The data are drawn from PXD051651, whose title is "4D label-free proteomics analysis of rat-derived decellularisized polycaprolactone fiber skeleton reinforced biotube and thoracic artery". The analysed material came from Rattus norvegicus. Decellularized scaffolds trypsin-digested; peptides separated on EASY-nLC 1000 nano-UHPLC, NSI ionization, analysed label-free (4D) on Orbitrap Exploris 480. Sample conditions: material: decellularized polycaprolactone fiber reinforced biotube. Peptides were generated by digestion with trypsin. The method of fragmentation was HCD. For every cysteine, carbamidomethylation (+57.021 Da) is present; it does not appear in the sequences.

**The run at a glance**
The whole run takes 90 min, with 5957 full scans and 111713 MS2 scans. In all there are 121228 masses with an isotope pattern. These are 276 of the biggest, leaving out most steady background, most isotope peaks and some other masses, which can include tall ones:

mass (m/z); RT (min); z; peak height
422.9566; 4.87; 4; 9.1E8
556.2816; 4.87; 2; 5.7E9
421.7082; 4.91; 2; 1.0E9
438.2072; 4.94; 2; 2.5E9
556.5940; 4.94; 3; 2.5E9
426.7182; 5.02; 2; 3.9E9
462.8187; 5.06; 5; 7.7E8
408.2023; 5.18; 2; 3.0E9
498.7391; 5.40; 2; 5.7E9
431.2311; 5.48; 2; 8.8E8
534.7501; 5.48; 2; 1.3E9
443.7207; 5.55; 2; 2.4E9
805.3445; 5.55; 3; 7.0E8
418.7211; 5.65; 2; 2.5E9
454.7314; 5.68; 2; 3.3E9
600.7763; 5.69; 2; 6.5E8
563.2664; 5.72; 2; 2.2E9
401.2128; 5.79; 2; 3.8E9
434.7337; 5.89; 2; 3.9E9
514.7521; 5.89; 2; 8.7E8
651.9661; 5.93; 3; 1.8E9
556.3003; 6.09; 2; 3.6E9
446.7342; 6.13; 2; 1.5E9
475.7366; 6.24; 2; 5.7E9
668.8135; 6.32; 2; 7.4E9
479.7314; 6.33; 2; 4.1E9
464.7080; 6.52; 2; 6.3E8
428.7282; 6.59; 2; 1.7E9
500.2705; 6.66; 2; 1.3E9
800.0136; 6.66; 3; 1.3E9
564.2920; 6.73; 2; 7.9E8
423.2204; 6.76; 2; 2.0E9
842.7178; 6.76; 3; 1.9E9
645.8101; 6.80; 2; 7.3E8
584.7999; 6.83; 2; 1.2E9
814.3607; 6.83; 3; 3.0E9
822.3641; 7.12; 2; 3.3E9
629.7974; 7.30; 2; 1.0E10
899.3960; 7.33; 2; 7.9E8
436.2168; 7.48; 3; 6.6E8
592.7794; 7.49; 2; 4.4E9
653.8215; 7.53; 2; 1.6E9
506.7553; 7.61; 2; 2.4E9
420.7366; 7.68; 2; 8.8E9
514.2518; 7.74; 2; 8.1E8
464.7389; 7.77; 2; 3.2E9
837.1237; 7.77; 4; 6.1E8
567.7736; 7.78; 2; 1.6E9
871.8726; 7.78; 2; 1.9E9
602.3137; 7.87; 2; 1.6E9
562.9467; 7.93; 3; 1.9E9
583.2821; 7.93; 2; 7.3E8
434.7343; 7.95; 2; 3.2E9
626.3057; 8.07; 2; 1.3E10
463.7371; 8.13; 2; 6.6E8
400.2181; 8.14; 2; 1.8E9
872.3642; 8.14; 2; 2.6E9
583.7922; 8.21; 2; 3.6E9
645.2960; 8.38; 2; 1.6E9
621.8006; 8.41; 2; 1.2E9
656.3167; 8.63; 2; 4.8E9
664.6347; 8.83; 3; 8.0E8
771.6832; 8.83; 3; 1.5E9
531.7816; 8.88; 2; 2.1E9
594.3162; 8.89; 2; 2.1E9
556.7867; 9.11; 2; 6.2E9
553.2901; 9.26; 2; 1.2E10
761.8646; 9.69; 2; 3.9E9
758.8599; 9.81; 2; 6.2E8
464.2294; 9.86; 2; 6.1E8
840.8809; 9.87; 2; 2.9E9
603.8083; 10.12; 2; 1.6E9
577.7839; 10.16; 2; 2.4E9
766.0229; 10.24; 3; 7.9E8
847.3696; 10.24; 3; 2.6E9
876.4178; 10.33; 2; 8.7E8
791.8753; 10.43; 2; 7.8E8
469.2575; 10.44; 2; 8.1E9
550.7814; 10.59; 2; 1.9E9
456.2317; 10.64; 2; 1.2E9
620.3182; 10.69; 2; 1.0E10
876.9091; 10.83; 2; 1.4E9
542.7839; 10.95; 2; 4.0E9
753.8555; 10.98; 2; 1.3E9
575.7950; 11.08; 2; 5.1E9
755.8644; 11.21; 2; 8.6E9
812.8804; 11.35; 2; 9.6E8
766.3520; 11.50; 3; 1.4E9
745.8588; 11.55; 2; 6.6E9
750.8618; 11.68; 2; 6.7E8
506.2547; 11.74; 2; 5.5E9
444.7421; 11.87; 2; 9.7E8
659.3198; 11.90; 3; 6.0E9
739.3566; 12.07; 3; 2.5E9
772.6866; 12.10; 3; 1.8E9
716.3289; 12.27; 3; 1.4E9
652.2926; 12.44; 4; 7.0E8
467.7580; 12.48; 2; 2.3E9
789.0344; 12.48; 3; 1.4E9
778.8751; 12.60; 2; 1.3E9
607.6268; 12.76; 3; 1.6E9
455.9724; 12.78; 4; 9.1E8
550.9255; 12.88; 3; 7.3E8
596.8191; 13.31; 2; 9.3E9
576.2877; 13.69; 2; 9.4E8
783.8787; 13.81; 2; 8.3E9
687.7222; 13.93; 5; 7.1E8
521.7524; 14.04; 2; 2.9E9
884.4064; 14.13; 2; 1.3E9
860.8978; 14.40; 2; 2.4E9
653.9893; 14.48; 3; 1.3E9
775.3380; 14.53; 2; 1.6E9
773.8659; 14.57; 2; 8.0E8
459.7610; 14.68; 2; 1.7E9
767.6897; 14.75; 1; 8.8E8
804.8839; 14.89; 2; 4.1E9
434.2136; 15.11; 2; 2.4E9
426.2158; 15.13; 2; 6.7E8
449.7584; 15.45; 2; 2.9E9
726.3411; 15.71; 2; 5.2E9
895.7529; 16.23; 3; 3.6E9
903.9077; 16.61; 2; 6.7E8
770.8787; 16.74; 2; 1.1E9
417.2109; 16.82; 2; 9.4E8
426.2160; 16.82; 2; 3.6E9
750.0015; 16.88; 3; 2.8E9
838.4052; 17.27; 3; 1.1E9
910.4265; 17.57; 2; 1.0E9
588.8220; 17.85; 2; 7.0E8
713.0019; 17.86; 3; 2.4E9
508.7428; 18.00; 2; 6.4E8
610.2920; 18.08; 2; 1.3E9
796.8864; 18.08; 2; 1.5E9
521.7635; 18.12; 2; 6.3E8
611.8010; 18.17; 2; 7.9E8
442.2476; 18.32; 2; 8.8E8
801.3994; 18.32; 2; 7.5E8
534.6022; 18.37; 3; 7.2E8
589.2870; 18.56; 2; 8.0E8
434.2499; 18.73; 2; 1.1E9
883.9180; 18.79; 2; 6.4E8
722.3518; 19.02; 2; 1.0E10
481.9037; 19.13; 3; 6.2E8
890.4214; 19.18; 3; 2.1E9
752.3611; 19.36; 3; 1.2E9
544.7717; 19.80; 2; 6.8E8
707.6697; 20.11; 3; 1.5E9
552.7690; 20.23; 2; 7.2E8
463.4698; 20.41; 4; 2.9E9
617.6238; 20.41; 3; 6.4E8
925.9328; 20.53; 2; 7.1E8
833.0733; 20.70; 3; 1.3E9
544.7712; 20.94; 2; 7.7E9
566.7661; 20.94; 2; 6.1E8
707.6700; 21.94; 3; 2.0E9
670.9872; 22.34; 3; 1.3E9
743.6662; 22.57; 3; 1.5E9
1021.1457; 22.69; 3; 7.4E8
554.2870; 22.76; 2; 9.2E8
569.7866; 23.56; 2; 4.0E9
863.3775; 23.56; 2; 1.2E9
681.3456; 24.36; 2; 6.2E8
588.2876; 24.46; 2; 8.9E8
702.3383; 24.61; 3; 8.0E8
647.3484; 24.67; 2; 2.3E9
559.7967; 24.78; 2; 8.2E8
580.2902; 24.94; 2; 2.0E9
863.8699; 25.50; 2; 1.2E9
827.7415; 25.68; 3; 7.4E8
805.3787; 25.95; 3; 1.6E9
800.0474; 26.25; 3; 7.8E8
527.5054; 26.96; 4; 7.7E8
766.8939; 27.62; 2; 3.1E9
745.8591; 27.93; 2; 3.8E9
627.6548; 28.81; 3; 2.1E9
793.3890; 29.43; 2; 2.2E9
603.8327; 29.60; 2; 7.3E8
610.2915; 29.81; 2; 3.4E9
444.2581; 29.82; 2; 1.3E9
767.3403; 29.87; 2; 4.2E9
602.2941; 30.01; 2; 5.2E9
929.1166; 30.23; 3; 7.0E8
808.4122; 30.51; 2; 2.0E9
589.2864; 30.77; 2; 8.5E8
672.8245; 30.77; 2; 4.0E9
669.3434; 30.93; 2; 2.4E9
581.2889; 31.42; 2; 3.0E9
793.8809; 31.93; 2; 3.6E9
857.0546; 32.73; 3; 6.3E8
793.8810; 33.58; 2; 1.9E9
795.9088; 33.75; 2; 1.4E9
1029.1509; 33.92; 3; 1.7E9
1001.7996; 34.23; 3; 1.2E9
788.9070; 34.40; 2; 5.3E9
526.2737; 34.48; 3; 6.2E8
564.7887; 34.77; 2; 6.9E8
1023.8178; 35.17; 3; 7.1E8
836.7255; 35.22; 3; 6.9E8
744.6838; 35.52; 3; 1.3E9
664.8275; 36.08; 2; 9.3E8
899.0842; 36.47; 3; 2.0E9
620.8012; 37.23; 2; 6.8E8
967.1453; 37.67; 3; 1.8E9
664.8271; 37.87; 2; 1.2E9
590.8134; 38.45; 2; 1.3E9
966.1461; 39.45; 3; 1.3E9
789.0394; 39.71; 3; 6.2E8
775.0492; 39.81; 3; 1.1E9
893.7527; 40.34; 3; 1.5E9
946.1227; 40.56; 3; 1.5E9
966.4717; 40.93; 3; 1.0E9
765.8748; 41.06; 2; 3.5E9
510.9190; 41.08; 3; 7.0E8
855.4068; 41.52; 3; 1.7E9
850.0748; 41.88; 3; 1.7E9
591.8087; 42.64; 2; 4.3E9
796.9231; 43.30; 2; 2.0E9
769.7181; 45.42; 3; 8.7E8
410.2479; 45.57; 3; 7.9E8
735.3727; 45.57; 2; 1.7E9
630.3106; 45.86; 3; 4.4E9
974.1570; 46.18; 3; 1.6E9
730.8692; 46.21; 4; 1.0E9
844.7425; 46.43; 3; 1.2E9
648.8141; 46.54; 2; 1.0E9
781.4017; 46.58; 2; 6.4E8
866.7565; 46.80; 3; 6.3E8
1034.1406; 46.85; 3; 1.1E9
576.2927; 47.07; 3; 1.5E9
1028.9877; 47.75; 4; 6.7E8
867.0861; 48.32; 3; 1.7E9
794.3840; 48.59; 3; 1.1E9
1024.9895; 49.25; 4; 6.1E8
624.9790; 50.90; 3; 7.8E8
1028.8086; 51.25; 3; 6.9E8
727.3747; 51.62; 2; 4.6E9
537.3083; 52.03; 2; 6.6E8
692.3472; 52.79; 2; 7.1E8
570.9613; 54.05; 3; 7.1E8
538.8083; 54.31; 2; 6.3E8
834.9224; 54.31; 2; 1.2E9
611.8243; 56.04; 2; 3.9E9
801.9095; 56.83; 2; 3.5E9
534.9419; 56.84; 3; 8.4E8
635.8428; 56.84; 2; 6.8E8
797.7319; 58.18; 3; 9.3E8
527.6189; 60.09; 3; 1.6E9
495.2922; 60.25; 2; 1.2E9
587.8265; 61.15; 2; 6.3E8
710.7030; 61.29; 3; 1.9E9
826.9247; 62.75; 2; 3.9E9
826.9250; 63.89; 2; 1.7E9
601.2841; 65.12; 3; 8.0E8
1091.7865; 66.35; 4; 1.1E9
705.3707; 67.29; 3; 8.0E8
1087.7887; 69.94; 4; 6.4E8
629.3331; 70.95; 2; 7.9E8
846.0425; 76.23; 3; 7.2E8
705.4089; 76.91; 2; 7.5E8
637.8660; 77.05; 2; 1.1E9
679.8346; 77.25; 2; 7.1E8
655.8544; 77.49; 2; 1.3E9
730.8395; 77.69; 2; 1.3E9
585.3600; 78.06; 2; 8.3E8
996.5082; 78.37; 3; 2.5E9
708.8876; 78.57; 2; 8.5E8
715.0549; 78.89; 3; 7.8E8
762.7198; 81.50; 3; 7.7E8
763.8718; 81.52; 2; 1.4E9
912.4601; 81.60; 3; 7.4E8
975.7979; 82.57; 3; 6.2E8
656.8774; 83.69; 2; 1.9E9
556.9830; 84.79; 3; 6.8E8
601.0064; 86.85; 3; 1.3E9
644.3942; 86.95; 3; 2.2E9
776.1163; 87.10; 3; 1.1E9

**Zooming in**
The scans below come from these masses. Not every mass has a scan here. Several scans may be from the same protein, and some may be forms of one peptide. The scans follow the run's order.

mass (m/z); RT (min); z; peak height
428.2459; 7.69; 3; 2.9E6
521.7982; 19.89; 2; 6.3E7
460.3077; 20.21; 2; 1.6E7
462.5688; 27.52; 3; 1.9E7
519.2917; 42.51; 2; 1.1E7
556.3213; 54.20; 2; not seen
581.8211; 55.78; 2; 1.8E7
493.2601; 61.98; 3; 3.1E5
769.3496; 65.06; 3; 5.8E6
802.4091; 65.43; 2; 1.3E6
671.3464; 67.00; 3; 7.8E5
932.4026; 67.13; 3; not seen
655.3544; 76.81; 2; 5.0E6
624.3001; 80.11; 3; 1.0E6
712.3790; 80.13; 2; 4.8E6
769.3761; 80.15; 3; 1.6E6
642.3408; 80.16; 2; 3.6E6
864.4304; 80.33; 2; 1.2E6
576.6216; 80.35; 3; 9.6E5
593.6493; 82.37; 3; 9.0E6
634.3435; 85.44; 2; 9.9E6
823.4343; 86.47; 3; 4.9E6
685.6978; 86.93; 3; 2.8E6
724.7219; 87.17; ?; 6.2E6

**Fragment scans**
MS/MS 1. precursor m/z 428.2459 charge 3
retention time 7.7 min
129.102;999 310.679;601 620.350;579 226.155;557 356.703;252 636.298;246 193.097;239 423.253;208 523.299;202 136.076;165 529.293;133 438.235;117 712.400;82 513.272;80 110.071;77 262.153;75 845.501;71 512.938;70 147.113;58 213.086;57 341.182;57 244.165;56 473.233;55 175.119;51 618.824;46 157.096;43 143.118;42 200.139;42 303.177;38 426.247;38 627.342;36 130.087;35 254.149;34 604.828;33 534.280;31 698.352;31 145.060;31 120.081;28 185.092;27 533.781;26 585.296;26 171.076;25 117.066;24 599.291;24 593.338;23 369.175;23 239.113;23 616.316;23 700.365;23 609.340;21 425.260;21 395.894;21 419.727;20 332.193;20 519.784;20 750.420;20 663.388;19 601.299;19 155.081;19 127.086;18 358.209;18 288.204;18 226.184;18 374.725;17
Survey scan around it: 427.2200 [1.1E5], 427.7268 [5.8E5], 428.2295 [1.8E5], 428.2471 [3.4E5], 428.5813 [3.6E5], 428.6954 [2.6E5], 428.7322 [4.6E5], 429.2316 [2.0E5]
Assignments:
* 175.119 = y1
* 426.247 = y4
* 523.299 = y5
* 262.153 = y5++
* 620.350 = y6
* 310.679 = y6++
* 374.725 = y7++
* 845.501 = y8
* 423.253 = y8++
* 529.293 = y10++
* 593.338 = y11++
* 395.894 = y11+++
* 226.155 = b2
* 438.235 = b4
* 663.388 = b6
* 332.193 = b6++
* 127.086 = internal PG-CO
* 155.081 = internal PG
* 185.092 = internal PD-CO
* 213.086 = internal PD
* 341.182 = internal KPD
Match: PKPDPKPPGPPR (prob. 99%)

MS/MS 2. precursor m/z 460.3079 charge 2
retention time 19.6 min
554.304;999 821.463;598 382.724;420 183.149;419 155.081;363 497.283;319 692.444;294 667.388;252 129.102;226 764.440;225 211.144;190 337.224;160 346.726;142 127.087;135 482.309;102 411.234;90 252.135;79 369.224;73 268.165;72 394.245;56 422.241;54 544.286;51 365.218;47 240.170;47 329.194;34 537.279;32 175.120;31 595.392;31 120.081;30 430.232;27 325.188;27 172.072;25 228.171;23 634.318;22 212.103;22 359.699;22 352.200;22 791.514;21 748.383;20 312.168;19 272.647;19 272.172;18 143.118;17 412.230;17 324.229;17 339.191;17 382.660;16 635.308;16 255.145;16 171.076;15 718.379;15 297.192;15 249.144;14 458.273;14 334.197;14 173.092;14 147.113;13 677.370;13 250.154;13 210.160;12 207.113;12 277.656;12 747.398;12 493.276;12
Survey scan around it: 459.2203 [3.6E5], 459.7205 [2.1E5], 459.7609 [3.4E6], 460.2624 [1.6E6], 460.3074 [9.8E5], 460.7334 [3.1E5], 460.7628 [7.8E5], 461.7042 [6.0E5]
Assignments:
* 175.120 = y1
* 272.172 = y2
* 369.224 = y3
* 482.309 = y4
* 595.392 = y5
* 692.444 = y6
* 346.726 = y6++
* 791.514 = y7
* 228.171 = b2
* 255.145 = y2-NH3
* 352.200 = y3-NH3
* 210.160 = b2-H2O
* 211.144 = b2-NH3
Match: KVPIIPPR (prob. 99%)

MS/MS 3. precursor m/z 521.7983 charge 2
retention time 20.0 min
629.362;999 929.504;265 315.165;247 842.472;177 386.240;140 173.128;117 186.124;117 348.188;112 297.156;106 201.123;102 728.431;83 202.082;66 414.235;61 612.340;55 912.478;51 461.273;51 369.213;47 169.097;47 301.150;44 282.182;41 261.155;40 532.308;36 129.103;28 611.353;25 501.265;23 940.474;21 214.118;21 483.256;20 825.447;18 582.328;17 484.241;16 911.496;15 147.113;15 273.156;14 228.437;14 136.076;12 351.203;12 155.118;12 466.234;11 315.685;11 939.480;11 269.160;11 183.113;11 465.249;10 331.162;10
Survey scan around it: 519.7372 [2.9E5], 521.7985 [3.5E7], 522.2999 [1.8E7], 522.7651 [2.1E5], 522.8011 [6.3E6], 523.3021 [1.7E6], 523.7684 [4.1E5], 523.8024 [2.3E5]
Assignments:
* 147.113 = y1
* 261.155 = y2
* 348.188 = y3
* 461.273 = y4
* 532.308 = y5
* 629.362 = y6
* 728.431 = y7
* 842.472 = y8
* 929.504 = y9
* 201.123 = b2
* 315.165 = b3
* 414.235 = b4
* 582.328 = b6
* 129.103 = y1-H2O
* 331.162 = y3-NH3
* 611.353 = y6-H2O
* 612.340 = y6-NH3
* 825.447 = y8-NH3
* 911.496 = y9-H2O
* 912.478 = y9-NH3
* 183.113 = b2-H2O
* 297.156 = b3-H2O
* 173.128 = a2
* 386.240 = a4
* 169.097 = internal PA
* 186.124 = internal NV-CO
* 202.082 = internal SN
* 214.118 = internal NV
* 282.182 = internal PAI
* 301.150 = internal SNV
* 369.213 = internal PAIS
* 483.256 = internal PAISN
Match: ISNVPAISNK (prob. 99%)

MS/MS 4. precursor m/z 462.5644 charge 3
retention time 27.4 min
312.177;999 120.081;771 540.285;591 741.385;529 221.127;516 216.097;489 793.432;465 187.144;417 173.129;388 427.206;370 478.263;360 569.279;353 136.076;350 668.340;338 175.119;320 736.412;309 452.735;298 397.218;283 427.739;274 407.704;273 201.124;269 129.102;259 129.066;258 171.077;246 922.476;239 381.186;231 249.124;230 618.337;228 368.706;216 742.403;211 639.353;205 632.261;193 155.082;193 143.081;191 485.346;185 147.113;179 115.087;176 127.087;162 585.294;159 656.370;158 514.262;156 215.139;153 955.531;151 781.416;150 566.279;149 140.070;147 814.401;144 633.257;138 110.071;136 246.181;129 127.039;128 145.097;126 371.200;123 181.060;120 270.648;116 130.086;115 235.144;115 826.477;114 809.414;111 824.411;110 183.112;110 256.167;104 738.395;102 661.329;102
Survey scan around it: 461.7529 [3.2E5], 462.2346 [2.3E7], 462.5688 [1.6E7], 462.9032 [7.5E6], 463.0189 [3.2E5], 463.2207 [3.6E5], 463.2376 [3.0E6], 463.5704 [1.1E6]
Assignments:
* 175.119 = y1
* 312.177 = y2
* 427.206 = y3
* 540.285 = y4
* 270.648 = y4++
* 639.353 = y5
* 736.412 = y6
* 368.706 = y6++
* 793.432 = y7
* 397.218 = y7++
* 922.476 = y8
* 216.097 = b2
* 452.735 = y8-H2O++
* 632.261 = b6-H2O
* 633.257 = b6-NH3
* 110.071 = imm. H
* 120.081 = imm. F
Match: TNTFEGPVLDHR (prob. 99%)

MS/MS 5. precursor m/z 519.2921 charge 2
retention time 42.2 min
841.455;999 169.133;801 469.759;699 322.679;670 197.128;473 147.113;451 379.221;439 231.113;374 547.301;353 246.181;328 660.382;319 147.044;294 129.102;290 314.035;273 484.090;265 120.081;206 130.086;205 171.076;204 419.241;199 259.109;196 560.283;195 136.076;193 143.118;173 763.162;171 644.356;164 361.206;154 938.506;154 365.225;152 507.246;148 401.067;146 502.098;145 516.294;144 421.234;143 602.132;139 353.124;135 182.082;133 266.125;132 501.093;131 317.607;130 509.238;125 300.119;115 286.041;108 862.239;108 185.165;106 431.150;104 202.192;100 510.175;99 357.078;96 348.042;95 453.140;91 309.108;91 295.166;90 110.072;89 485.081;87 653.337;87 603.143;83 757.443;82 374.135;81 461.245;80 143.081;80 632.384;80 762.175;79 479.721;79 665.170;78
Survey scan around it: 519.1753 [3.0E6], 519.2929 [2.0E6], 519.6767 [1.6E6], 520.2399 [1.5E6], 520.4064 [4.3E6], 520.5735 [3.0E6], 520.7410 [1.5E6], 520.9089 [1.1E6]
Assignments:
* 182.082 = y1
* 295.166 = y2
* 560.283 = y4
* 841.455 = y7
* 421.234 = y7++
* 938.506 = y8
* 469.759 = y8++
* 197.128 = b2
* 461.245 = y8-NH3++
* 169.133 = a2
* 419.241 = internal PAIH
* 516.294 = internal PPAIH
* 547.301 = internal PAIHQ
* 644.356 = internal PPAIHQ
* 660.382 = internal PAIHQL
* 110.072 = imm. H
* 136.076 = imm. Y
Match: VPPAIHQLY (prob. 99%)

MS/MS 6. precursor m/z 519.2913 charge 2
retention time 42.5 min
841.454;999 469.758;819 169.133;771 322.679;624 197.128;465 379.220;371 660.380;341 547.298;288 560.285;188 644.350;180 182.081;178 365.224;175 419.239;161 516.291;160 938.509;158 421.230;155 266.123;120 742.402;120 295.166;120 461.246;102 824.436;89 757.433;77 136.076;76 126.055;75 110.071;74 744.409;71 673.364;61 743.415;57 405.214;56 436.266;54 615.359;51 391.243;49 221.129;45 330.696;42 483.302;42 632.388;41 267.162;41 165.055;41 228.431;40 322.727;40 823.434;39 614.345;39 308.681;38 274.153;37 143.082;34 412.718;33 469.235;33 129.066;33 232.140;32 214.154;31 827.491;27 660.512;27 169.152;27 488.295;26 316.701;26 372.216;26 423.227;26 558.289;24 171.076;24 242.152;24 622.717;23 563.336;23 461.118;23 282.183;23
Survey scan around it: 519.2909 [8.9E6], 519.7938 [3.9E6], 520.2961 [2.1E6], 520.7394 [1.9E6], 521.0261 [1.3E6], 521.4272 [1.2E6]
Same precursor as scan 5 and at about the same time. Recurring here: that scan's b2, y1, y2, y4, y7, y7++, y8 and y8++.
Assignments:
* 182.081 = y1
* 295.166 = y2
* 423.227 = y3
* 560.285 = y4
* 673.364 = y5
* 744.409 = y6
* 841.454 = y7
* 421.230 = y7++
* 938.509 = y8
* 469.758 = y8++
* 197.128 = b2
* 365.224 = b4
* 615.359 = b6
* 743.415 = b7
* 372.216 = b7++
* 405.214 = y3-H2O
* 824.436 = y7-NH3
* 412.718 = y7-NH3++
* 461.246 = y8-NH3++
* 169.133 = a2
* 214.154 = internal QL-CO
* 242.152 = internal QL
* 266.123 = internal HQ
* 282.183 = internal PAI
* 419.239 = internal PAIH
* 516.291 = internal PPAIH
* 547.298 = internal PAIHQ
* 644.350 = internal PPAIHQ
* 660.380 = internal PAIHQL
* 110.071 = imm. H
* 136.076 = imm. Y
Match: VPPAIHQLY (prob. 99%)

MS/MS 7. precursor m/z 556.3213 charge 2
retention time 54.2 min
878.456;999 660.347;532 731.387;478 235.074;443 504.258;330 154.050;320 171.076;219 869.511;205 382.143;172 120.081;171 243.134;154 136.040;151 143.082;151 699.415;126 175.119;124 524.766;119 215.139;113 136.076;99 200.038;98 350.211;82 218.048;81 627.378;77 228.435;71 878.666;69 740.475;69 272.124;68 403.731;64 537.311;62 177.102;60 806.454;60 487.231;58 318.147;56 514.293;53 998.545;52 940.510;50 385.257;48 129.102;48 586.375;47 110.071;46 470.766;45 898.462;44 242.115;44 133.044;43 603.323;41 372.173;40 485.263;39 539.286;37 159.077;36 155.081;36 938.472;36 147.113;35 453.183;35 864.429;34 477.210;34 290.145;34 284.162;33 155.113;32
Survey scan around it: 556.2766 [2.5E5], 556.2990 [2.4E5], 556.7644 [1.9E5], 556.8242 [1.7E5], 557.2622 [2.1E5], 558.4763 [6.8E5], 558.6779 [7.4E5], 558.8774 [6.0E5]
Assignments:
* 175.119 = y1
* 385.257 = y3
* 514.293 = y4
* 627.378 = y5
* 740.475 = y6
* 869.511 = y7
* 998.545 = y8
* 243.134 = b2
* 372.173 = b3
* 485.263 = b4
* 215.139 = a2
Match: IEEIIEPLR (prob. 90%)

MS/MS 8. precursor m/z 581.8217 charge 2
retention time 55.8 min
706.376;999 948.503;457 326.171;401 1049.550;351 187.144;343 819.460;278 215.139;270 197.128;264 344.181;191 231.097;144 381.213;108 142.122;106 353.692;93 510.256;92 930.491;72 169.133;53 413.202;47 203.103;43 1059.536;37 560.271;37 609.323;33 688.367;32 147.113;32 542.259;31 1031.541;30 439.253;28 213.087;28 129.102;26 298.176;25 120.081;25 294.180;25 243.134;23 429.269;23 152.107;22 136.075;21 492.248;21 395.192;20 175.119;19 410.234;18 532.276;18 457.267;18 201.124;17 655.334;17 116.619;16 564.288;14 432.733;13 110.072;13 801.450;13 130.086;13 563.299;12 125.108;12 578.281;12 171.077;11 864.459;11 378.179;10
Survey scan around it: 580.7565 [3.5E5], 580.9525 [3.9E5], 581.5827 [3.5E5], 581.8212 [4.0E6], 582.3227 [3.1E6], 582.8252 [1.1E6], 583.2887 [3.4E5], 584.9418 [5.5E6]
Assignments:
* 147.113 = y1
* 294.180 = y2
* 381.213 = y3
* 510.256 = y4
* 609.323 = y5
* 706.376 = y6
* 353.692 = y6++
* 819.460 = y7
* 410.234 = y7++
* 948.503 = y8
* 1049.550 = y9
* 215.139 = b2
* 344.181 = b3
* 457.267 = b4
* 129.102 = y1-H2O
* 130.086 = y1-NH3
* 492.248 = y4-H2O
* 688.367 = y6-H2O
* 801.450 = y7-H2O
* 930.491 = y8-H2O
* 1031.541 = y9-H2O
* 197.128 = b2-H2O
* 326.171 = b3-H2O
* 439.253 = b4-H2O
* 187.144 = a2
* 429.269 = a4
* 203.103 = internal TE-CO
* 213.087 = internal TE-H2O
* 231.097 = internal TE
* 243.134 = internal EL
* 413.202 = internal PVES
* 560.271 = internal PVESF
* 120.081 = imm. F
Match: ITELPVESFK (prob. 99%)

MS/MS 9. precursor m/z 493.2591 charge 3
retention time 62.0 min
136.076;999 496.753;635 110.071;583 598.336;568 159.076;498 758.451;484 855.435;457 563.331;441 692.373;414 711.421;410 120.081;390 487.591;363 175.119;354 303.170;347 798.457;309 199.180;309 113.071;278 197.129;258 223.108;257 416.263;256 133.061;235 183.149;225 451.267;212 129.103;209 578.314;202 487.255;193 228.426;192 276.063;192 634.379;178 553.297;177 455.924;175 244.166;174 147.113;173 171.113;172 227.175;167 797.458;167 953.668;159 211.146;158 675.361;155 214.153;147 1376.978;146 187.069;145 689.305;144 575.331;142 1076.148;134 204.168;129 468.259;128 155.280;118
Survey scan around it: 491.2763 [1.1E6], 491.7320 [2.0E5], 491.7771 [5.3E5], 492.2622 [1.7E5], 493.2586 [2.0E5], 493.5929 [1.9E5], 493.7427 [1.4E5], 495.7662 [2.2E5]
Assignments:
* 175.119 = y1
* 416.263 = y3
* 563.331 = y4
* 692.373 = y5
* 855.435 = y6
* 496.753 = y7++
* 553.297 = y8++
* 675.361 = y10++
* 214.153 = a2
* 487.255 = p-H2O+++
* 110.071 = imm. H
* 120.081 = imm. F
* 136.076 = imm. Y
Match: QLMLHYEFLQR (prob. 99%)

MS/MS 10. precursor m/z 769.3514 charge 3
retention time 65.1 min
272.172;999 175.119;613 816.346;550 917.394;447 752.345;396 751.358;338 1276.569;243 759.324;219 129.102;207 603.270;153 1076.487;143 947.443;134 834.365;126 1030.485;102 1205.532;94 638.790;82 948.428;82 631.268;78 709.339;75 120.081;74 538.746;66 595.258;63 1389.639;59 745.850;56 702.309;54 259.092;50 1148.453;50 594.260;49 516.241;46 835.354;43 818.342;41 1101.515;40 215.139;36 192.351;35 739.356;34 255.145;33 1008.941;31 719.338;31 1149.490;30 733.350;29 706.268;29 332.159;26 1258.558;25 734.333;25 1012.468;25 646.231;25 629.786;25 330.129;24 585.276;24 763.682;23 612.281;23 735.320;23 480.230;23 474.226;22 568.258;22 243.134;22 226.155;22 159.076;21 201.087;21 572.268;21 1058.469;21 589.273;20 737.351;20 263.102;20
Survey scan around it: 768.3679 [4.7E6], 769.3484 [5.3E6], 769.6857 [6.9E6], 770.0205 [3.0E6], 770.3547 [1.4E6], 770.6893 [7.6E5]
Assignments:
* 175.119 = y1
* 272.172 = y2
* 516.241 = y4
* 631.268 = y5
* 702.309 = y6
* 759.324 = y7
* 816.346 = y8
* 917.394 = y9
* 1030.485 = y10
* 1101.515 = y11
* 226.155 = b2
* 572.268 = b6
* 719.338 = b7
* 834.365 = b8
* 947.443 = b9
* 474.226 = b9++
* 1076.487 = b10
* 538.746 = b10++
* 1205.532 = b11
* 603.270 = b11++
* 1276.569 = b12
* 638.790 = b12++
* 1389.639 = b13
* 745.850 = b14++
* 255.145 = y2-NH3
* 1012.468 = y10-H2O
* 1058.469 = b10-H2O
* 594.260 = b11-H2O++
* 1258.558 = b12-H2O
* 629.786 = b12-H2O++
* 1008.941 = b20-H2O++
* 763.682 = p-NH3+++
* 159.076 = internal TG
* 201.087 = internal EA
* 215.139 = internal LT
* 243.134 = internal LE
* 259.092 = internal EE
* 263.102 = internal DF
* 330.129 = internal EEA
* 120.081 = imm. F
Match: KPSSGDFDLEEALTGGADEDPR (prob. 99%)

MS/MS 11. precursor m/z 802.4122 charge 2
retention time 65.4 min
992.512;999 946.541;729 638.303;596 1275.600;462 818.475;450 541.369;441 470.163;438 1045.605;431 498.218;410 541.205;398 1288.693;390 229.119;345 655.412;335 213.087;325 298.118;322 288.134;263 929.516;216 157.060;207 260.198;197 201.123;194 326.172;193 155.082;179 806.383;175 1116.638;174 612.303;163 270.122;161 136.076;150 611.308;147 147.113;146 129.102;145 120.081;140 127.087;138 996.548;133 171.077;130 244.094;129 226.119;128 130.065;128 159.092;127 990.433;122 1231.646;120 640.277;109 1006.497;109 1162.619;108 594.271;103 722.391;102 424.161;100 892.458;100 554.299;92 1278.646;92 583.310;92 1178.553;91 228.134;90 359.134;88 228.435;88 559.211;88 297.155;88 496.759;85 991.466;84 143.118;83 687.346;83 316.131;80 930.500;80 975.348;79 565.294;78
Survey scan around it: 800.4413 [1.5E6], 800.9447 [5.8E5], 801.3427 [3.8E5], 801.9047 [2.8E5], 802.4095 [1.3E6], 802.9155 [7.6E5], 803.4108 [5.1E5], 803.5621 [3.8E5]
Assignments:
* 147.113 = y1
* 260.198 = y2
* 541.369 = y5
* 655.412 = y6
* 818.475 = y7
* 946.541 = y8
* 1045.605 = y9
* 1116.638 = y10
* 1231.646 = y11
* 1288.693 = y12
* 316.131 = b2
* 559.211 = b5
* 129.102 = y1-H2O
* 929.516 = y8-NH3
* 298.118 = b2-H2O
* 470.163 = b4-H2O
* 541.205 = b5-H2O
* 640.277 = b6-H2O
* 288.134 = a2
* 228.134 = internal VQ
* 244.094 = internal GDA
* 359.134 = internal WGD
* 136.076 = imm. Y
* 159.092 = imm. W
Match: EWGDAVQYNPAIIK (prob. 99%)

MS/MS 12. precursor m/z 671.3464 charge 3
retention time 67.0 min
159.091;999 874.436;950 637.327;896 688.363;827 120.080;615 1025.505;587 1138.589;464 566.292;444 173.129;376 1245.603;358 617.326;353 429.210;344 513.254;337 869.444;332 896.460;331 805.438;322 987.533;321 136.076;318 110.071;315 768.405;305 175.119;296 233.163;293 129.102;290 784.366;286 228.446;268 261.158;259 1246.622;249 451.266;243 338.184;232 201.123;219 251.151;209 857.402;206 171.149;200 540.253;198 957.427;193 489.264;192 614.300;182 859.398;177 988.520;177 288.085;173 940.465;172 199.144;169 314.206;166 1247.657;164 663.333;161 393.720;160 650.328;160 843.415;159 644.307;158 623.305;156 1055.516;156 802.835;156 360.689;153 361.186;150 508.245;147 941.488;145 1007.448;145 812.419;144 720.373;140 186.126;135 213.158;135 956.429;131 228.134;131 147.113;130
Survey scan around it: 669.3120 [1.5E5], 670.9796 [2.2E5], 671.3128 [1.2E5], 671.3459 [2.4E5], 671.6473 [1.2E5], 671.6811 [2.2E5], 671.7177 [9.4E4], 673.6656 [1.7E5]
Assignments:
* 147.113 = y1
* 489.264 = y4
* 617.326 = y5
* 688.363 = y6
* 874.436 = y7
* 987.533 = y8
* 261.158 = b2
* 768.405 = b6
* 896.460 = b7
* 1025.505 = b8
* 513.254 = b8++
* 1138.589 = b9
* 129.102 = y1-H2O
* 857.402 = y7-NH3
* 429.210 = y7-NH3++
* 614.300 = y10-NH3++
* 233.163 = a2
* 228.134 = internal LN
* 251.151 = internal LH
* 110.071 = imm. H
* 120.080 = imm. F
* 159.091 = imm. W
Match: FLLHEQQELWAQDLNK (prob. 99%)

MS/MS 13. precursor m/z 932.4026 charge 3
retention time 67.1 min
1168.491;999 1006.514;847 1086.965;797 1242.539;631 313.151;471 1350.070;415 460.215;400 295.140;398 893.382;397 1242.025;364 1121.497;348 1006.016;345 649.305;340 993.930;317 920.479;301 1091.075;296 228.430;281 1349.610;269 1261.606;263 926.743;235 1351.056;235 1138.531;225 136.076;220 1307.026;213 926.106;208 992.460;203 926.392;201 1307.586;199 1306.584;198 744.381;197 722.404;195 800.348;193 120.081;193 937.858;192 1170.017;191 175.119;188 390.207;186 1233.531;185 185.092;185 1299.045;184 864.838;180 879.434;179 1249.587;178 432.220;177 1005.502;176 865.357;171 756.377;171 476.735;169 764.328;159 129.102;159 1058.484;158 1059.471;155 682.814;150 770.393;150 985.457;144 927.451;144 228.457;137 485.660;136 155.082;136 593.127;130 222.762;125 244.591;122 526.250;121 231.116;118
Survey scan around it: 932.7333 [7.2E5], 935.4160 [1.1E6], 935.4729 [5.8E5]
Assignments:
* 175.119 = y1
* 390.207 = y3
* 649.305 = y5
* 764.328 = y6
* 893.382 = y7
* 992.460 = y8
* 1121.497 = y9
* 1249.587 = y10
* 682.814 = y11++
* 993.930 = y16++
* 1086.965 = y18++
* 1168.491 = y19++
* 1242.025 = y20++
* 185.092 = b2
* 313.151 = b3
* 460.215 = b4
* 1233.531 = y20-NH3++
* 295.140 = b3-H2O
* 926.392 = p-H2O+++
* 926.743 = p-NH3+++
* 120.081 = imm. F
* 136.076 = imm. Y
Match: PSQFYGELCDFSDKEVEDCVTNR (prob. 99%)

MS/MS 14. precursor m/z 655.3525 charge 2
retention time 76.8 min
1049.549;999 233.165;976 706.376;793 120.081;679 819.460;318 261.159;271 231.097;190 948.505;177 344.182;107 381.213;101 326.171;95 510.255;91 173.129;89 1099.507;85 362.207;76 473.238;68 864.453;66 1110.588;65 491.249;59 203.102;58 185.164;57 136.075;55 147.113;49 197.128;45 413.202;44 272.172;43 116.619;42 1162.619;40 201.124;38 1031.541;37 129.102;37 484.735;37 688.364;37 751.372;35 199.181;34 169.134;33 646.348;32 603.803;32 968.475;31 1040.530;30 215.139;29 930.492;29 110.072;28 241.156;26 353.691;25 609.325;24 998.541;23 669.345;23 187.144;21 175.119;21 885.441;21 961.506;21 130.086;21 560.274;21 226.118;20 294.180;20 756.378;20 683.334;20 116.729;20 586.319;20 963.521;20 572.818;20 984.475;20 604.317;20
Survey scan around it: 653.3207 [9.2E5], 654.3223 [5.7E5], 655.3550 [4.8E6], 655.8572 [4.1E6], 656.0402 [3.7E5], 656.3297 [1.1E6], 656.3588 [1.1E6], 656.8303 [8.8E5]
Relative to scan 8, the neutral mass is about 147.06 Da heavier. Shared peaks include scan 8's y3, y4, y5, y6, y6++, y7, y8 and y9. Moved by the same mass: scan 8's b2 to 362.207 (b3 here), b3 to 491.249 (b4 here).
Assignments:
* 147.113 = y1
* 294.180 = y2
* 381.213 = y3
* 510.255 = y4
* 609.325 = y5
* 706.376 = y6
* 353.691 = y6++
* 819.460 = y7
* 948.505 = y8
* 1049.549 = y9
* 261.159 = b2
* 362.207 = b3
* 491.249 = b4
* 129.102 = y1-H2O
* 130.086 = y1-NH3
* 688.364 = y6-H2O
* 930.492 = y8-H2O
* 1031.541 = y9-H2O
* 572.818 = y10-H2O++
* 473.238 = b4-H2O
* 586.319 = b5-H2O
* 233.165 = a2
* 646.348 = p-H2O++
* 169.134 = internal PV-CO
* 187.144 = internal IT-CO
* 197.128 = internal PV
* 203.102 = internal TE-CO
* 215.139 = internal IT
* 231.097 = internal TE
* 326.171 = internal PVE
* 344.182 = internal ITE
* 413.202 = internal PVES
* 560.274 = internal PVESF
* 120.081 = imm. F
Match: FITELPVESFK (prob. 99%)

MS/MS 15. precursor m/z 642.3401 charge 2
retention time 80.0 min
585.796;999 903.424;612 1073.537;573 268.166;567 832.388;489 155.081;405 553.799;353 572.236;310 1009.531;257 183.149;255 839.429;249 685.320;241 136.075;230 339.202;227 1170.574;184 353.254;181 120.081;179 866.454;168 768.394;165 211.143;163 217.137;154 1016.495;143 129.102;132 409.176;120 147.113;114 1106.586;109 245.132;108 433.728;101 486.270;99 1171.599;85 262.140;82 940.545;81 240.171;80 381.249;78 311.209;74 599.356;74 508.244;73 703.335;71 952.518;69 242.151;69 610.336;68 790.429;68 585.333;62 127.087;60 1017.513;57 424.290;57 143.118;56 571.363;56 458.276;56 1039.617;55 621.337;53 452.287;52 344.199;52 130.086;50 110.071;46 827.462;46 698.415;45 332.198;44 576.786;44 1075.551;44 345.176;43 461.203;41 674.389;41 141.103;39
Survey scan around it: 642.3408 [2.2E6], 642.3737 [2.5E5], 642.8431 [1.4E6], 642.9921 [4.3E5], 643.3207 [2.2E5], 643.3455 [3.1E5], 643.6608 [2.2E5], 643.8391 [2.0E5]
Assignments:
* 147.113 = y1
* 262.140 = y2
* 409.176 = y3
* 572.236 = y4
* 685.320 = y5
* 832.388 = y6
* 903.424 = y7
* 1073.537 = y9
* 1170.574 = y10
* 585.796 = y10++
* 211.143 = b2
* 268.166 = b3
* 381.249 = b4
* 452.287 = b5
* 599.356 = b6
* 129.102 = y1-H2O
* 130.086 = y1-NH3
* 345.176 = y3-CH4SO
* 768.394 = y6-CH4SO
* 839.429 = y7-CH4SO
* 1009.531 = y9-CH4SO
* 1106.586 = y10-CH4SO
* 553.799 = y10-CH4SO++
* 576.786 = y10-H2O++
* 183.149 = a2
* 240.171 = a3
* 353.254 = a4
* 424.290 = a5
* 571.363 = a6
* 610.336 = p-CH4SO++
* 127.087 = internal PG-CO
* 155.081 = internal PG
* 242.151 = internal GLA
* 332.198 = internal LAF
* 339.202 = internal PGLA
* 486.270 = internal PGLAF
* 120.081 = imm. F
* 136.075 = imm. Y
Match: LPGLAFLYM[Oxidation]DK (prob. 99%)

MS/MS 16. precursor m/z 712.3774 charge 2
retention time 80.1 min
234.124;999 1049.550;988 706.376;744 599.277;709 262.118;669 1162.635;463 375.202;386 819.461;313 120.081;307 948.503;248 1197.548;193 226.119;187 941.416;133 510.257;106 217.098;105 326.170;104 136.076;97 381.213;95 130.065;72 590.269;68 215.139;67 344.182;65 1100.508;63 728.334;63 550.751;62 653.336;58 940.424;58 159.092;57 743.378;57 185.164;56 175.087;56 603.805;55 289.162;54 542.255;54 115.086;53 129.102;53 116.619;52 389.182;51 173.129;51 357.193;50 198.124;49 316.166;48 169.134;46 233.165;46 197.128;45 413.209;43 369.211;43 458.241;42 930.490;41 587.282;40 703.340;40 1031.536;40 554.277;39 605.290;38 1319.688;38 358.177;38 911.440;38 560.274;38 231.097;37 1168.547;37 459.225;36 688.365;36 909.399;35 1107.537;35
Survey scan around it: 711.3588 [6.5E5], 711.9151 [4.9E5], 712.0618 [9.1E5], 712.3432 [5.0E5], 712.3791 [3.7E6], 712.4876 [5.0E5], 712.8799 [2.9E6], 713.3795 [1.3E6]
Relative to scan 14, the neutral mass is about 114.05 Da heavier. Recurring here: that scan's y3, y4, y6, y7, y8 and y9. Shifted by that mass: scan 14's b2 to 375.202 (b3 here), b4 to 605.290 (b5 here).
Assignments:
* 381.213 = y3
* 510.257 = y4
* 706.376 = y6
* 819.461 = y7
* 948.503 = y8
* 1049.550 = y9
* 1162.635 = y10
* 262.118 = b2
* 375.202 = b3
* 605.290 = b5
* 129.102 = y1-H2O
* 688.365 = y6-H2O
* 930.490 = y8-H2O
* 1031.536 = y9-H2O
* 357.193 = b3-H2O
* 358.177 = b3-NH3
* 458.241 = b4-H2O
* 459.225 = b4-NH3
* 587.282 = b5-H2O
* 234.124 = a2
* 169.134 = internal PV-CO
* 197.128 = internal PV
* 215.139 = internal IT
* 231.097 = internal TE
* 326.170 = internal PVE
* 344.182 = internal ITE
* 560.274 = internal PVESF
* 120.081 = imm. F
Match: NFITELPVESFK (prob. 99%)

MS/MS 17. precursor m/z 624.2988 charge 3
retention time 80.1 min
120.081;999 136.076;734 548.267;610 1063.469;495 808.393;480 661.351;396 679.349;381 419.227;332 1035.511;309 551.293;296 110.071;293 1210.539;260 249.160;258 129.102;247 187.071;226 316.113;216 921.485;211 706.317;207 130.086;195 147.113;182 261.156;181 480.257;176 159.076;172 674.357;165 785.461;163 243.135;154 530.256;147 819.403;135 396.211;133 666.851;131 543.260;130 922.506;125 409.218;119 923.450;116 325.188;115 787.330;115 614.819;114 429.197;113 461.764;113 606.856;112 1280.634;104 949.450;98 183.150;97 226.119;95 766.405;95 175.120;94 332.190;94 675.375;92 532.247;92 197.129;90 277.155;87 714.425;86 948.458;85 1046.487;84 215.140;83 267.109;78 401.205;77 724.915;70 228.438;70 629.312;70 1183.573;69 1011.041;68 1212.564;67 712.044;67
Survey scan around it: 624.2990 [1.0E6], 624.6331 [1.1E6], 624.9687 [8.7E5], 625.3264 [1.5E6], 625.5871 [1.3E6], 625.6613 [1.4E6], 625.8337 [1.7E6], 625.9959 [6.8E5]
Assignments:
* 147.113 = y1
* 261.156 = y2
* 332.190 = y3
* 419.227 = y4
* 548.267 = y5
* 661.351 = y6
* 923.450 = y8
* 277.155 = b2
* 543.260 = b4
* 706.317 = b5
* 819.403 = b6
* 948.458 = b7
* 1063.469 = b8
* 532.247 = b8++
* 1210.539 = b9
* 129.102 = y1-H2O
* 130.086 = y1-NH3
* 530.256 = y5-H2O
* 401.205 = b6-H2O++
* 249.160 = a2
* 159.076 = internal SA
* 215.140 = internal IE-CO
* 243.135 = internal IE
* 267.109 = internal EH
* 110.071 = imm. H
* 120.081 = imm. F
* 136.076 = imm. Y
Match: YIEHYLEDFLESANK (prob. 99%)

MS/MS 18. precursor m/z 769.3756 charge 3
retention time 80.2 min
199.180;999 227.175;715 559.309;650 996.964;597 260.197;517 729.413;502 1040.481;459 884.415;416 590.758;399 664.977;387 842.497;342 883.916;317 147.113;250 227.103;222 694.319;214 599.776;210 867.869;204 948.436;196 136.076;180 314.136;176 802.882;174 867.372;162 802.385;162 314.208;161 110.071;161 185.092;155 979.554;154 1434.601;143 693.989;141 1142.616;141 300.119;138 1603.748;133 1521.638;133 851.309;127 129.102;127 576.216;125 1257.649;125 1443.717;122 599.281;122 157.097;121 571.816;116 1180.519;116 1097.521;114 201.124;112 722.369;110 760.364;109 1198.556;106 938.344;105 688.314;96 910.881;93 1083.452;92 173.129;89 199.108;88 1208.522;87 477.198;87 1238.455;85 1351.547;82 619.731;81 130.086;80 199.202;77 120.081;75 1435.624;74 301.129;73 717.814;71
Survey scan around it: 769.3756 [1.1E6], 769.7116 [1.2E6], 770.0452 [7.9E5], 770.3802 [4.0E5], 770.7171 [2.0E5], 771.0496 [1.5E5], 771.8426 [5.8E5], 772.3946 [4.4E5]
Assignments:
* 147.113 = y1
* 260.197 = y2
* 559.309 = y5
* 729.413 = y7
* 842.497 = y8
* 979.554 = y9
* 1142.616 = y10
* 571.816 = y10++
* 1257.649 = y11
* 1443.717 = y12
* 722.369 = y12++
* 1603.748 = y13
* 802.385 = y13++
* 883.916 = y14++
* 948.436 = y15++
* 996.964 = y16++
* 664.977 = y16+++
* 1040.481 = y17++
* 693.989 = y17+++
* 227.175 = b2
* 314.208 = b3
* 129.102 = y1-H2O
* 130.086 = y1-NH3
* 199.180 = a2
* 157.097 = internal SP-CO
* 173.129 = internal LS-CO
* 185.092 = internal SP
* 199.108 = internal PE-CO
* 201.124 = internal LS
* 227.103 = internal PE
* 300.119 = internal PSD
* 301.129 = internal YH
* 314.136 = internal SPE
* 477.198 = internal SPEY
* 851.309 = internal PEYCWD
* 110.071 = imm. H
* 136.076 = imm. Y
* 694.319 = y17+++ M+1
* 802.882 = y13++ M+1
* 884.415 = y14++ M+1
Match: ILSPEYCWDYHIGLPSDIK (prob. 99%)

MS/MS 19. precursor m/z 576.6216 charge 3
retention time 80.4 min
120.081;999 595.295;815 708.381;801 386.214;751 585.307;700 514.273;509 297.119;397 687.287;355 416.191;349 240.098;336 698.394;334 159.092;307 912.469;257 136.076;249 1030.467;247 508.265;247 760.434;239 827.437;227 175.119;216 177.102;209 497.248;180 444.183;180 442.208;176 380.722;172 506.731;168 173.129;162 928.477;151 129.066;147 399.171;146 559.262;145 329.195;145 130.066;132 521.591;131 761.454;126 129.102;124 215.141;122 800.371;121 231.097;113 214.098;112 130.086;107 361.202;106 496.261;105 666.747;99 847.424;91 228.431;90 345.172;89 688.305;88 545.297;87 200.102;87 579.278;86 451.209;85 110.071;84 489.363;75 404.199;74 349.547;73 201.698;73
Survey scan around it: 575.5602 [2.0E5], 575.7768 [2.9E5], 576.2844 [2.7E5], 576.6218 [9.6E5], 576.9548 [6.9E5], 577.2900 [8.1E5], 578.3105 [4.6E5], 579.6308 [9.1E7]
Assignments:
* 175.119 = y1
* 329.195 = y3
* 386.214 = y4
* 514.273 = y5
* 585.307 = y6
* 698.394 = y7
* 827.437 = y8
* 928.477 = y9
* 687.287 = b5
* 800.371 = b6
* 1030.467 = b8
* 497.248 = y5-NH3
* 345.172 = a2
* 159.092 = imm. W
Match: WWGQEITELAQGPGR (prob. 99%)

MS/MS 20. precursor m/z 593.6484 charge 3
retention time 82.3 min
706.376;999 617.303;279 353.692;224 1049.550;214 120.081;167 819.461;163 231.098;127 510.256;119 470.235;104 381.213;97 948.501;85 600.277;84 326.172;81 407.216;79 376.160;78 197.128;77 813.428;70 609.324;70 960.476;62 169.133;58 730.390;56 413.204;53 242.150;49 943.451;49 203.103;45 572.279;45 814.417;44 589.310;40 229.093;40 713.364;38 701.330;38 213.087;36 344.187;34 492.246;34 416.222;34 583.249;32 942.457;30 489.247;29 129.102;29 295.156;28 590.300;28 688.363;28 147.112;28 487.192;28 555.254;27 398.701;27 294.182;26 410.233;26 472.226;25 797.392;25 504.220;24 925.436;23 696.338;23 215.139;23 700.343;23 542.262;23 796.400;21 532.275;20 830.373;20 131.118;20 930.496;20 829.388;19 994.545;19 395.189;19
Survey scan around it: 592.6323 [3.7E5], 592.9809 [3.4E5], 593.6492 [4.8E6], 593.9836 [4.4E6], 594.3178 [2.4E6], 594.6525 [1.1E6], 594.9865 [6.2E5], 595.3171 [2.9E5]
Against scan 16, the neutral mass is about 355.18 Da heavier. Shared peaks include scan 16's y3, y4, y6, y7, y8 and y9. Moved by the same mass: scan 16's b2 to 617.303 (b5 here), b3 to 730.390 (b6 here), b5 to 960.476 (b8 here).
Assignments:
* 147.112 = y1
* 294.182 = y2
* 381.213 = y3
* 510.256 = y4
* 609.324 = y5
* 706.376 = y6
* 353.692 = y6++
* 819.461 = y7
* 410.233 = y7++
* 948.501 = y8
* 1049.550 = y9
* 242.150 = b2
* 470.235 = b4
* 617.303 = b5
* 730.390 = b6
* 960.476 = b8
* 129.102 = y1-H2O
* 492.246 = y4-H2O
* 688.363 = y6-H2O
* 930.496 = y8-H2O
* 600.277 = b5-NH3
* 713.364 = b6-NH3
* 813.428 = b7-H2O
* 943.451 = b8-NH3
* 589.310 = a5
* 169.133 = internal PV-CO
* 197.128 = internal PV
* 203.103 = internal TE-CO
* 213.087 = internal TE-H2O
* 215.139 = internal IT
* 229.093 = internal NN
* 231.098 = internal TE
* 326.172 = internal PVE
* 376.160 = internal NNF
* 413.204 = internal PVES
* 489.247 = internal NNFI
* 504.220 = internal QNNF
* 120.081 = imm. F
Match: LQNNFITELPVESFK (prob. 99%)

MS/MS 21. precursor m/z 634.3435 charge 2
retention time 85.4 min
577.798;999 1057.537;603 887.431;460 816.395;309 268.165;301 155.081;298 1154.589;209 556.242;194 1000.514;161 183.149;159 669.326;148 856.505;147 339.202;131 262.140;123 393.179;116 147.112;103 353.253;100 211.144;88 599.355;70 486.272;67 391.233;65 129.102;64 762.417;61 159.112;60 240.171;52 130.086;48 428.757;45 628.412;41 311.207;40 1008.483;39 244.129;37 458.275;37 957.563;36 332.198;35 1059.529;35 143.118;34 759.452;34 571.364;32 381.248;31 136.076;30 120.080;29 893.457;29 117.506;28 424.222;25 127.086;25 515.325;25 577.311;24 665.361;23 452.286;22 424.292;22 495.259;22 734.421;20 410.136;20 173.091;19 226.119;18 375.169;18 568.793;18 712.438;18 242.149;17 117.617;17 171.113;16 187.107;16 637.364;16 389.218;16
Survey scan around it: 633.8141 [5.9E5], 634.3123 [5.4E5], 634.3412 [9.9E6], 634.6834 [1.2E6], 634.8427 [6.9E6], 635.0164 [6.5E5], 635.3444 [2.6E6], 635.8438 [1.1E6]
Relative to scan 15, the neutral mass is about 15.99 Da lighter. Shared peaks include scan 15's b2, b3, b4, b5, b6, y1 and y2. Moved by the same mass: that scan's y3 to 393.179, y4 to 556.242, y5 to 669.326, y6 to 816.395, y7 to 887.431.
Assignments:
* 147.112 = y1
* 262.140 = y2
* 393.179 = y3
* 556.242 = y4
* 669.326 = y5
* 816.395 = y6
* 887.431 = y7
* 1000.514 = y8
* 1057.537 = y9
* 1154.589 = y10
* 577.798 = y10++
* 211.144 = b2
* 268.165 = b3
* 381.248 = b4
* 452.286 = b5
* 599.355 = b6
* 712.438 = b7
* 129.102 = y1-H2O
* 130.086 = y1-NH3
* 244.129 = y2-H2O
* 375.169 = y3-H2O
* 568.793 = y10-H2O++
* 183.149 = a2
* 240.171 = a3
* 353.253 = a4
* 424.292 = a5
* 127.086 = internal PG-CO
* 143.118 = internal GL-CO
* 155.081 = internal PG
* 171.113 = internal GL
* 242.149 = internal GLA
* 332.198 = internal LAF
* 339.202 = internal PGLA
* 389.218 = internal GLAF
* 410.136 = internal YMD
* 424.222 = internal FLY
* 486.272 = internal PGLAF
* 495.259 = internal AFLY
* 120.080 = imm. F
* 136.076 = imm. Y
Match: LPGLAFLYMDK (prob. 99%)
Probable second peptide in the scan: SVGMIAGGTGITPMLQVIR (3+, m/z 634.35): b2 187.107, y4 515.325, y5 628.412, y6 759.452, y7 856.505

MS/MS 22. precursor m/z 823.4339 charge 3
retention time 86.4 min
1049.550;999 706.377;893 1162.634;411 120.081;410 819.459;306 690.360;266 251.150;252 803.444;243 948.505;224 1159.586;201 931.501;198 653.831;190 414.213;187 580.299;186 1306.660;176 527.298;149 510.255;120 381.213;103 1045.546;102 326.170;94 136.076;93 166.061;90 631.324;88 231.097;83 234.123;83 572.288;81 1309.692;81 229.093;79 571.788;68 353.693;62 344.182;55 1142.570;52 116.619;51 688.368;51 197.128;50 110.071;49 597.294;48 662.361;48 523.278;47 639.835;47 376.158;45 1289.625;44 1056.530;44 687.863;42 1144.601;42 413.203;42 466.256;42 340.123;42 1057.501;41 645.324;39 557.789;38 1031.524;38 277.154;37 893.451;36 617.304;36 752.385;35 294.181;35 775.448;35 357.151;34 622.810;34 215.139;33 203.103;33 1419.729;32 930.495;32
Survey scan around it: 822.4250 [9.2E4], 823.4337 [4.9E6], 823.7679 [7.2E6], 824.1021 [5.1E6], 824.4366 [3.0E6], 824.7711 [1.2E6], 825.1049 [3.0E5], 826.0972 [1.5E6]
Compared with scan 20, this peptide measures about 689.36 Da heavier. Recurring here: scan 20's y2, y3, y4, y6, y6++, y7, y8 and y9. Shifted by that mass: scan 20's b2 to 931.501 (b7 here), b4 to 1159.586 (b9 here), b5 to 1306.660 (b10 here), b6 to 1419.729 (b11 here).
Assignments:
* 294.181 = y2
* 381.213 = y3
* 510.255 = y4
* 706.377 = y6
* 353.693 = y6++
* 819.459 = y7
* 948.505 = y8
* 1049.550 = y9
* 1162.634 = y10
* 1309.692 = y11
* 251.150 = b2
* 414.213 = b3
* 527.298 = b4
* 690.360 = b5
* 803.444 = b6
* 931.501 = b7
* 466.256 = b7++
* 1045.546 = b8
* 523.278 = b8++
* 1159.586 = b9
* 580.299 = b9++
* 1306.660 = b10
* 653.831 = b10++
* 1419.729 = b11
* 930.495 = b15++
* 277.154 = y2-NH3
* 688.368 = y6-H2O
* 1142.570 = b9-NH3
* 571.788 = b9-NH3++
* 1289.625 = b10-NH3
* 645.324 = b10-NH3++
* 752.385 = b12-NH3++
* 662.361 = a5
* 775.448 = a6
* 197.128 = internal PV
* 203.103 = internal TE-CO
* 215.139 = internal IT
* 229.093 = internal NN
* 231.097 = internal TE
* 326.170 = internal PVE
* 344.182 = internal ITE
* 357.151 = internal QNN
* 376.158 = internal NNF
* 413.203 = internal PVES
* 110.071 = imm. H
* 120.081 = imm. F
* 136.076 = imm. Y
* 572.288 = b9-NH3++ M+1
Match: IHYLYLQNNFITELPVESFK (prob. 99%)

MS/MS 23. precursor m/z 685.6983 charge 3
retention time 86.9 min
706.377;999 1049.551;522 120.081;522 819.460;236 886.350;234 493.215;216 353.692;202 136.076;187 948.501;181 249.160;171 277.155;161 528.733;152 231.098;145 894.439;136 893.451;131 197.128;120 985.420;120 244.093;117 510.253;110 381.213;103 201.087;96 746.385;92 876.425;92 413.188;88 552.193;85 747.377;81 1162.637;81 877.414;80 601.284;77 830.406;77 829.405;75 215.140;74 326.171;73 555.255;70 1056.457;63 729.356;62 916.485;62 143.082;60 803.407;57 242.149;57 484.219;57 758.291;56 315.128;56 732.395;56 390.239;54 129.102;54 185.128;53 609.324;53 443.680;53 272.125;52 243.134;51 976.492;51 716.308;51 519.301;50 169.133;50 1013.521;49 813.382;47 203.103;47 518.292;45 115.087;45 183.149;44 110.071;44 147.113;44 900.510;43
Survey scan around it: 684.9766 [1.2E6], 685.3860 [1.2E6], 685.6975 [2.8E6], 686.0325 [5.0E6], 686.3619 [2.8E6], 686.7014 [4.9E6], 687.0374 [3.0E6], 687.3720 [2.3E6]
Compared with scan 20, this peptide measures about 276.15 Da heavier. Recurring here: that scan's y3, y4, y5, y6, y6++, y7, y8 and y9. Moved by the same mass: scan 20's b2 to 518.292 (b4 here), b4 to 746.385 (b6 here), b5 to 893.451 (b7 here).
Assignments:
* 147.113 = y1
* 381.213 = y3
* 510.253 = y4
* 609.324 = y5
* 706.377 = y6
* 353.692 = y6++
* 819.460 = y7
* 948.501 = y8
* 1049.551 = y9
* 1162.637 = y10
* 277.155 = b2
* 390.239 = b3
* 518.292 = b4
* 746.385 = b6
* 893.451 = b7
* 129.102 = y1-H2O
* 729.356 = b6-NH3
* 876.425 = b7-NH3
* 249.160 = a2
* 169.133 = internal PV-CO
* 197.128 = internal PV
* 203.103 = internal TE-CO
* 215.140 = internal IT
* 231.098 = internal TE
* 242.149 = internal LQ
* 243.134 = internal EL
* 326.171 = internal PVE
* 120.081 = imm. F
* 136.076 = imm. Y
Match: LYLQNNFITELPVESFK (prob. 99%)

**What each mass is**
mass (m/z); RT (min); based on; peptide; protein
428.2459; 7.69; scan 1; PKPDPKPPGPPR; Cd99
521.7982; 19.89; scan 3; ISNVPAISNK; Prelp
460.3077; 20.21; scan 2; KVPIIPPR; Prelp
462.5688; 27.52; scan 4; TNTFEGPVLDHR; C8b
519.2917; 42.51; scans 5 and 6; VPPAIHQLY; Prelp
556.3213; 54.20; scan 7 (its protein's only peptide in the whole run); IEEIIEPLR; Uxs1 (rests on one peptide)
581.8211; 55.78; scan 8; ITELPVESFK; Prelp
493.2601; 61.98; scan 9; QLMLHYEFLQR; C8b
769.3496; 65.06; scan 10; KPSSGDFDLEEALTGGADEDPR; Cd99
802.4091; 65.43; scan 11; EWGDAVQYNPAIIK; C8b
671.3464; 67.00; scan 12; FLLHEQQELWAQDLNK; Plcg2
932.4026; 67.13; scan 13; PSQFYGELCDFSDKEVEDCVTNR; C8b
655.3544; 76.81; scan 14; FITELPVESFK; Prelp
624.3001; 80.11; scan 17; YIEHYLEDFLESANK; Ggta1
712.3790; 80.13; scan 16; NFITELPVESFK; Prelp
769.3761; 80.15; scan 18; ILSPEYCWDYHIGLPSDIK; Ggta1
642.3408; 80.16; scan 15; LPGLAFLYM[Oxidation]DK; Prelp
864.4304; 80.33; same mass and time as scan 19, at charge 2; WWGQEITELAQGPGR; Pld2
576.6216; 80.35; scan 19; WWGQEITELAQGPGR; Pld2
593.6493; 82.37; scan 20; LQNNFITELPVESFK; Prelp
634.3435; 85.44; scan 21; LPGLAFLYMDK; Prelp
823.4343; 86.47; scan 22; IHYLYLQNNFITELPVESFK; Prelp
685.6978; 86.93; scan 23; LYLQNNFITELPVESFK; Prelp
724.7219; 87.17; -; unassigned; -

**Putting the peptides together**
- Scans 1 and 10: 2 peptides of Cd99 protein (Cd99, B4F7A5). These scans cover residues 50-71 and 77-88 of its 165 residues.
- Scans 2, 3, 5, 6, 8, 14, 15, 16, 20, 21, 22 and 23: 10 peptides of Prolargin (Prelp, Q9EQP5). These scans cover residues 91-118, 144-154, 235-243 and 298-307 of its 377 residues.
- Scans 4, 9, 11 and 13: 4 peptides of Complement component C8 beta chain (C8b, P55314). These scans cover residues 91-113, 182-193, 309-319 and 450-463 of its 589 residues.
- Scans 17 and 18: 2 peptides of N-acetyllactosaminide alpha-1,3-galactosyltransferase (Ggta1, Q3L7M0). These scans cover residues 142-156 and 335-353 of its 371 residues.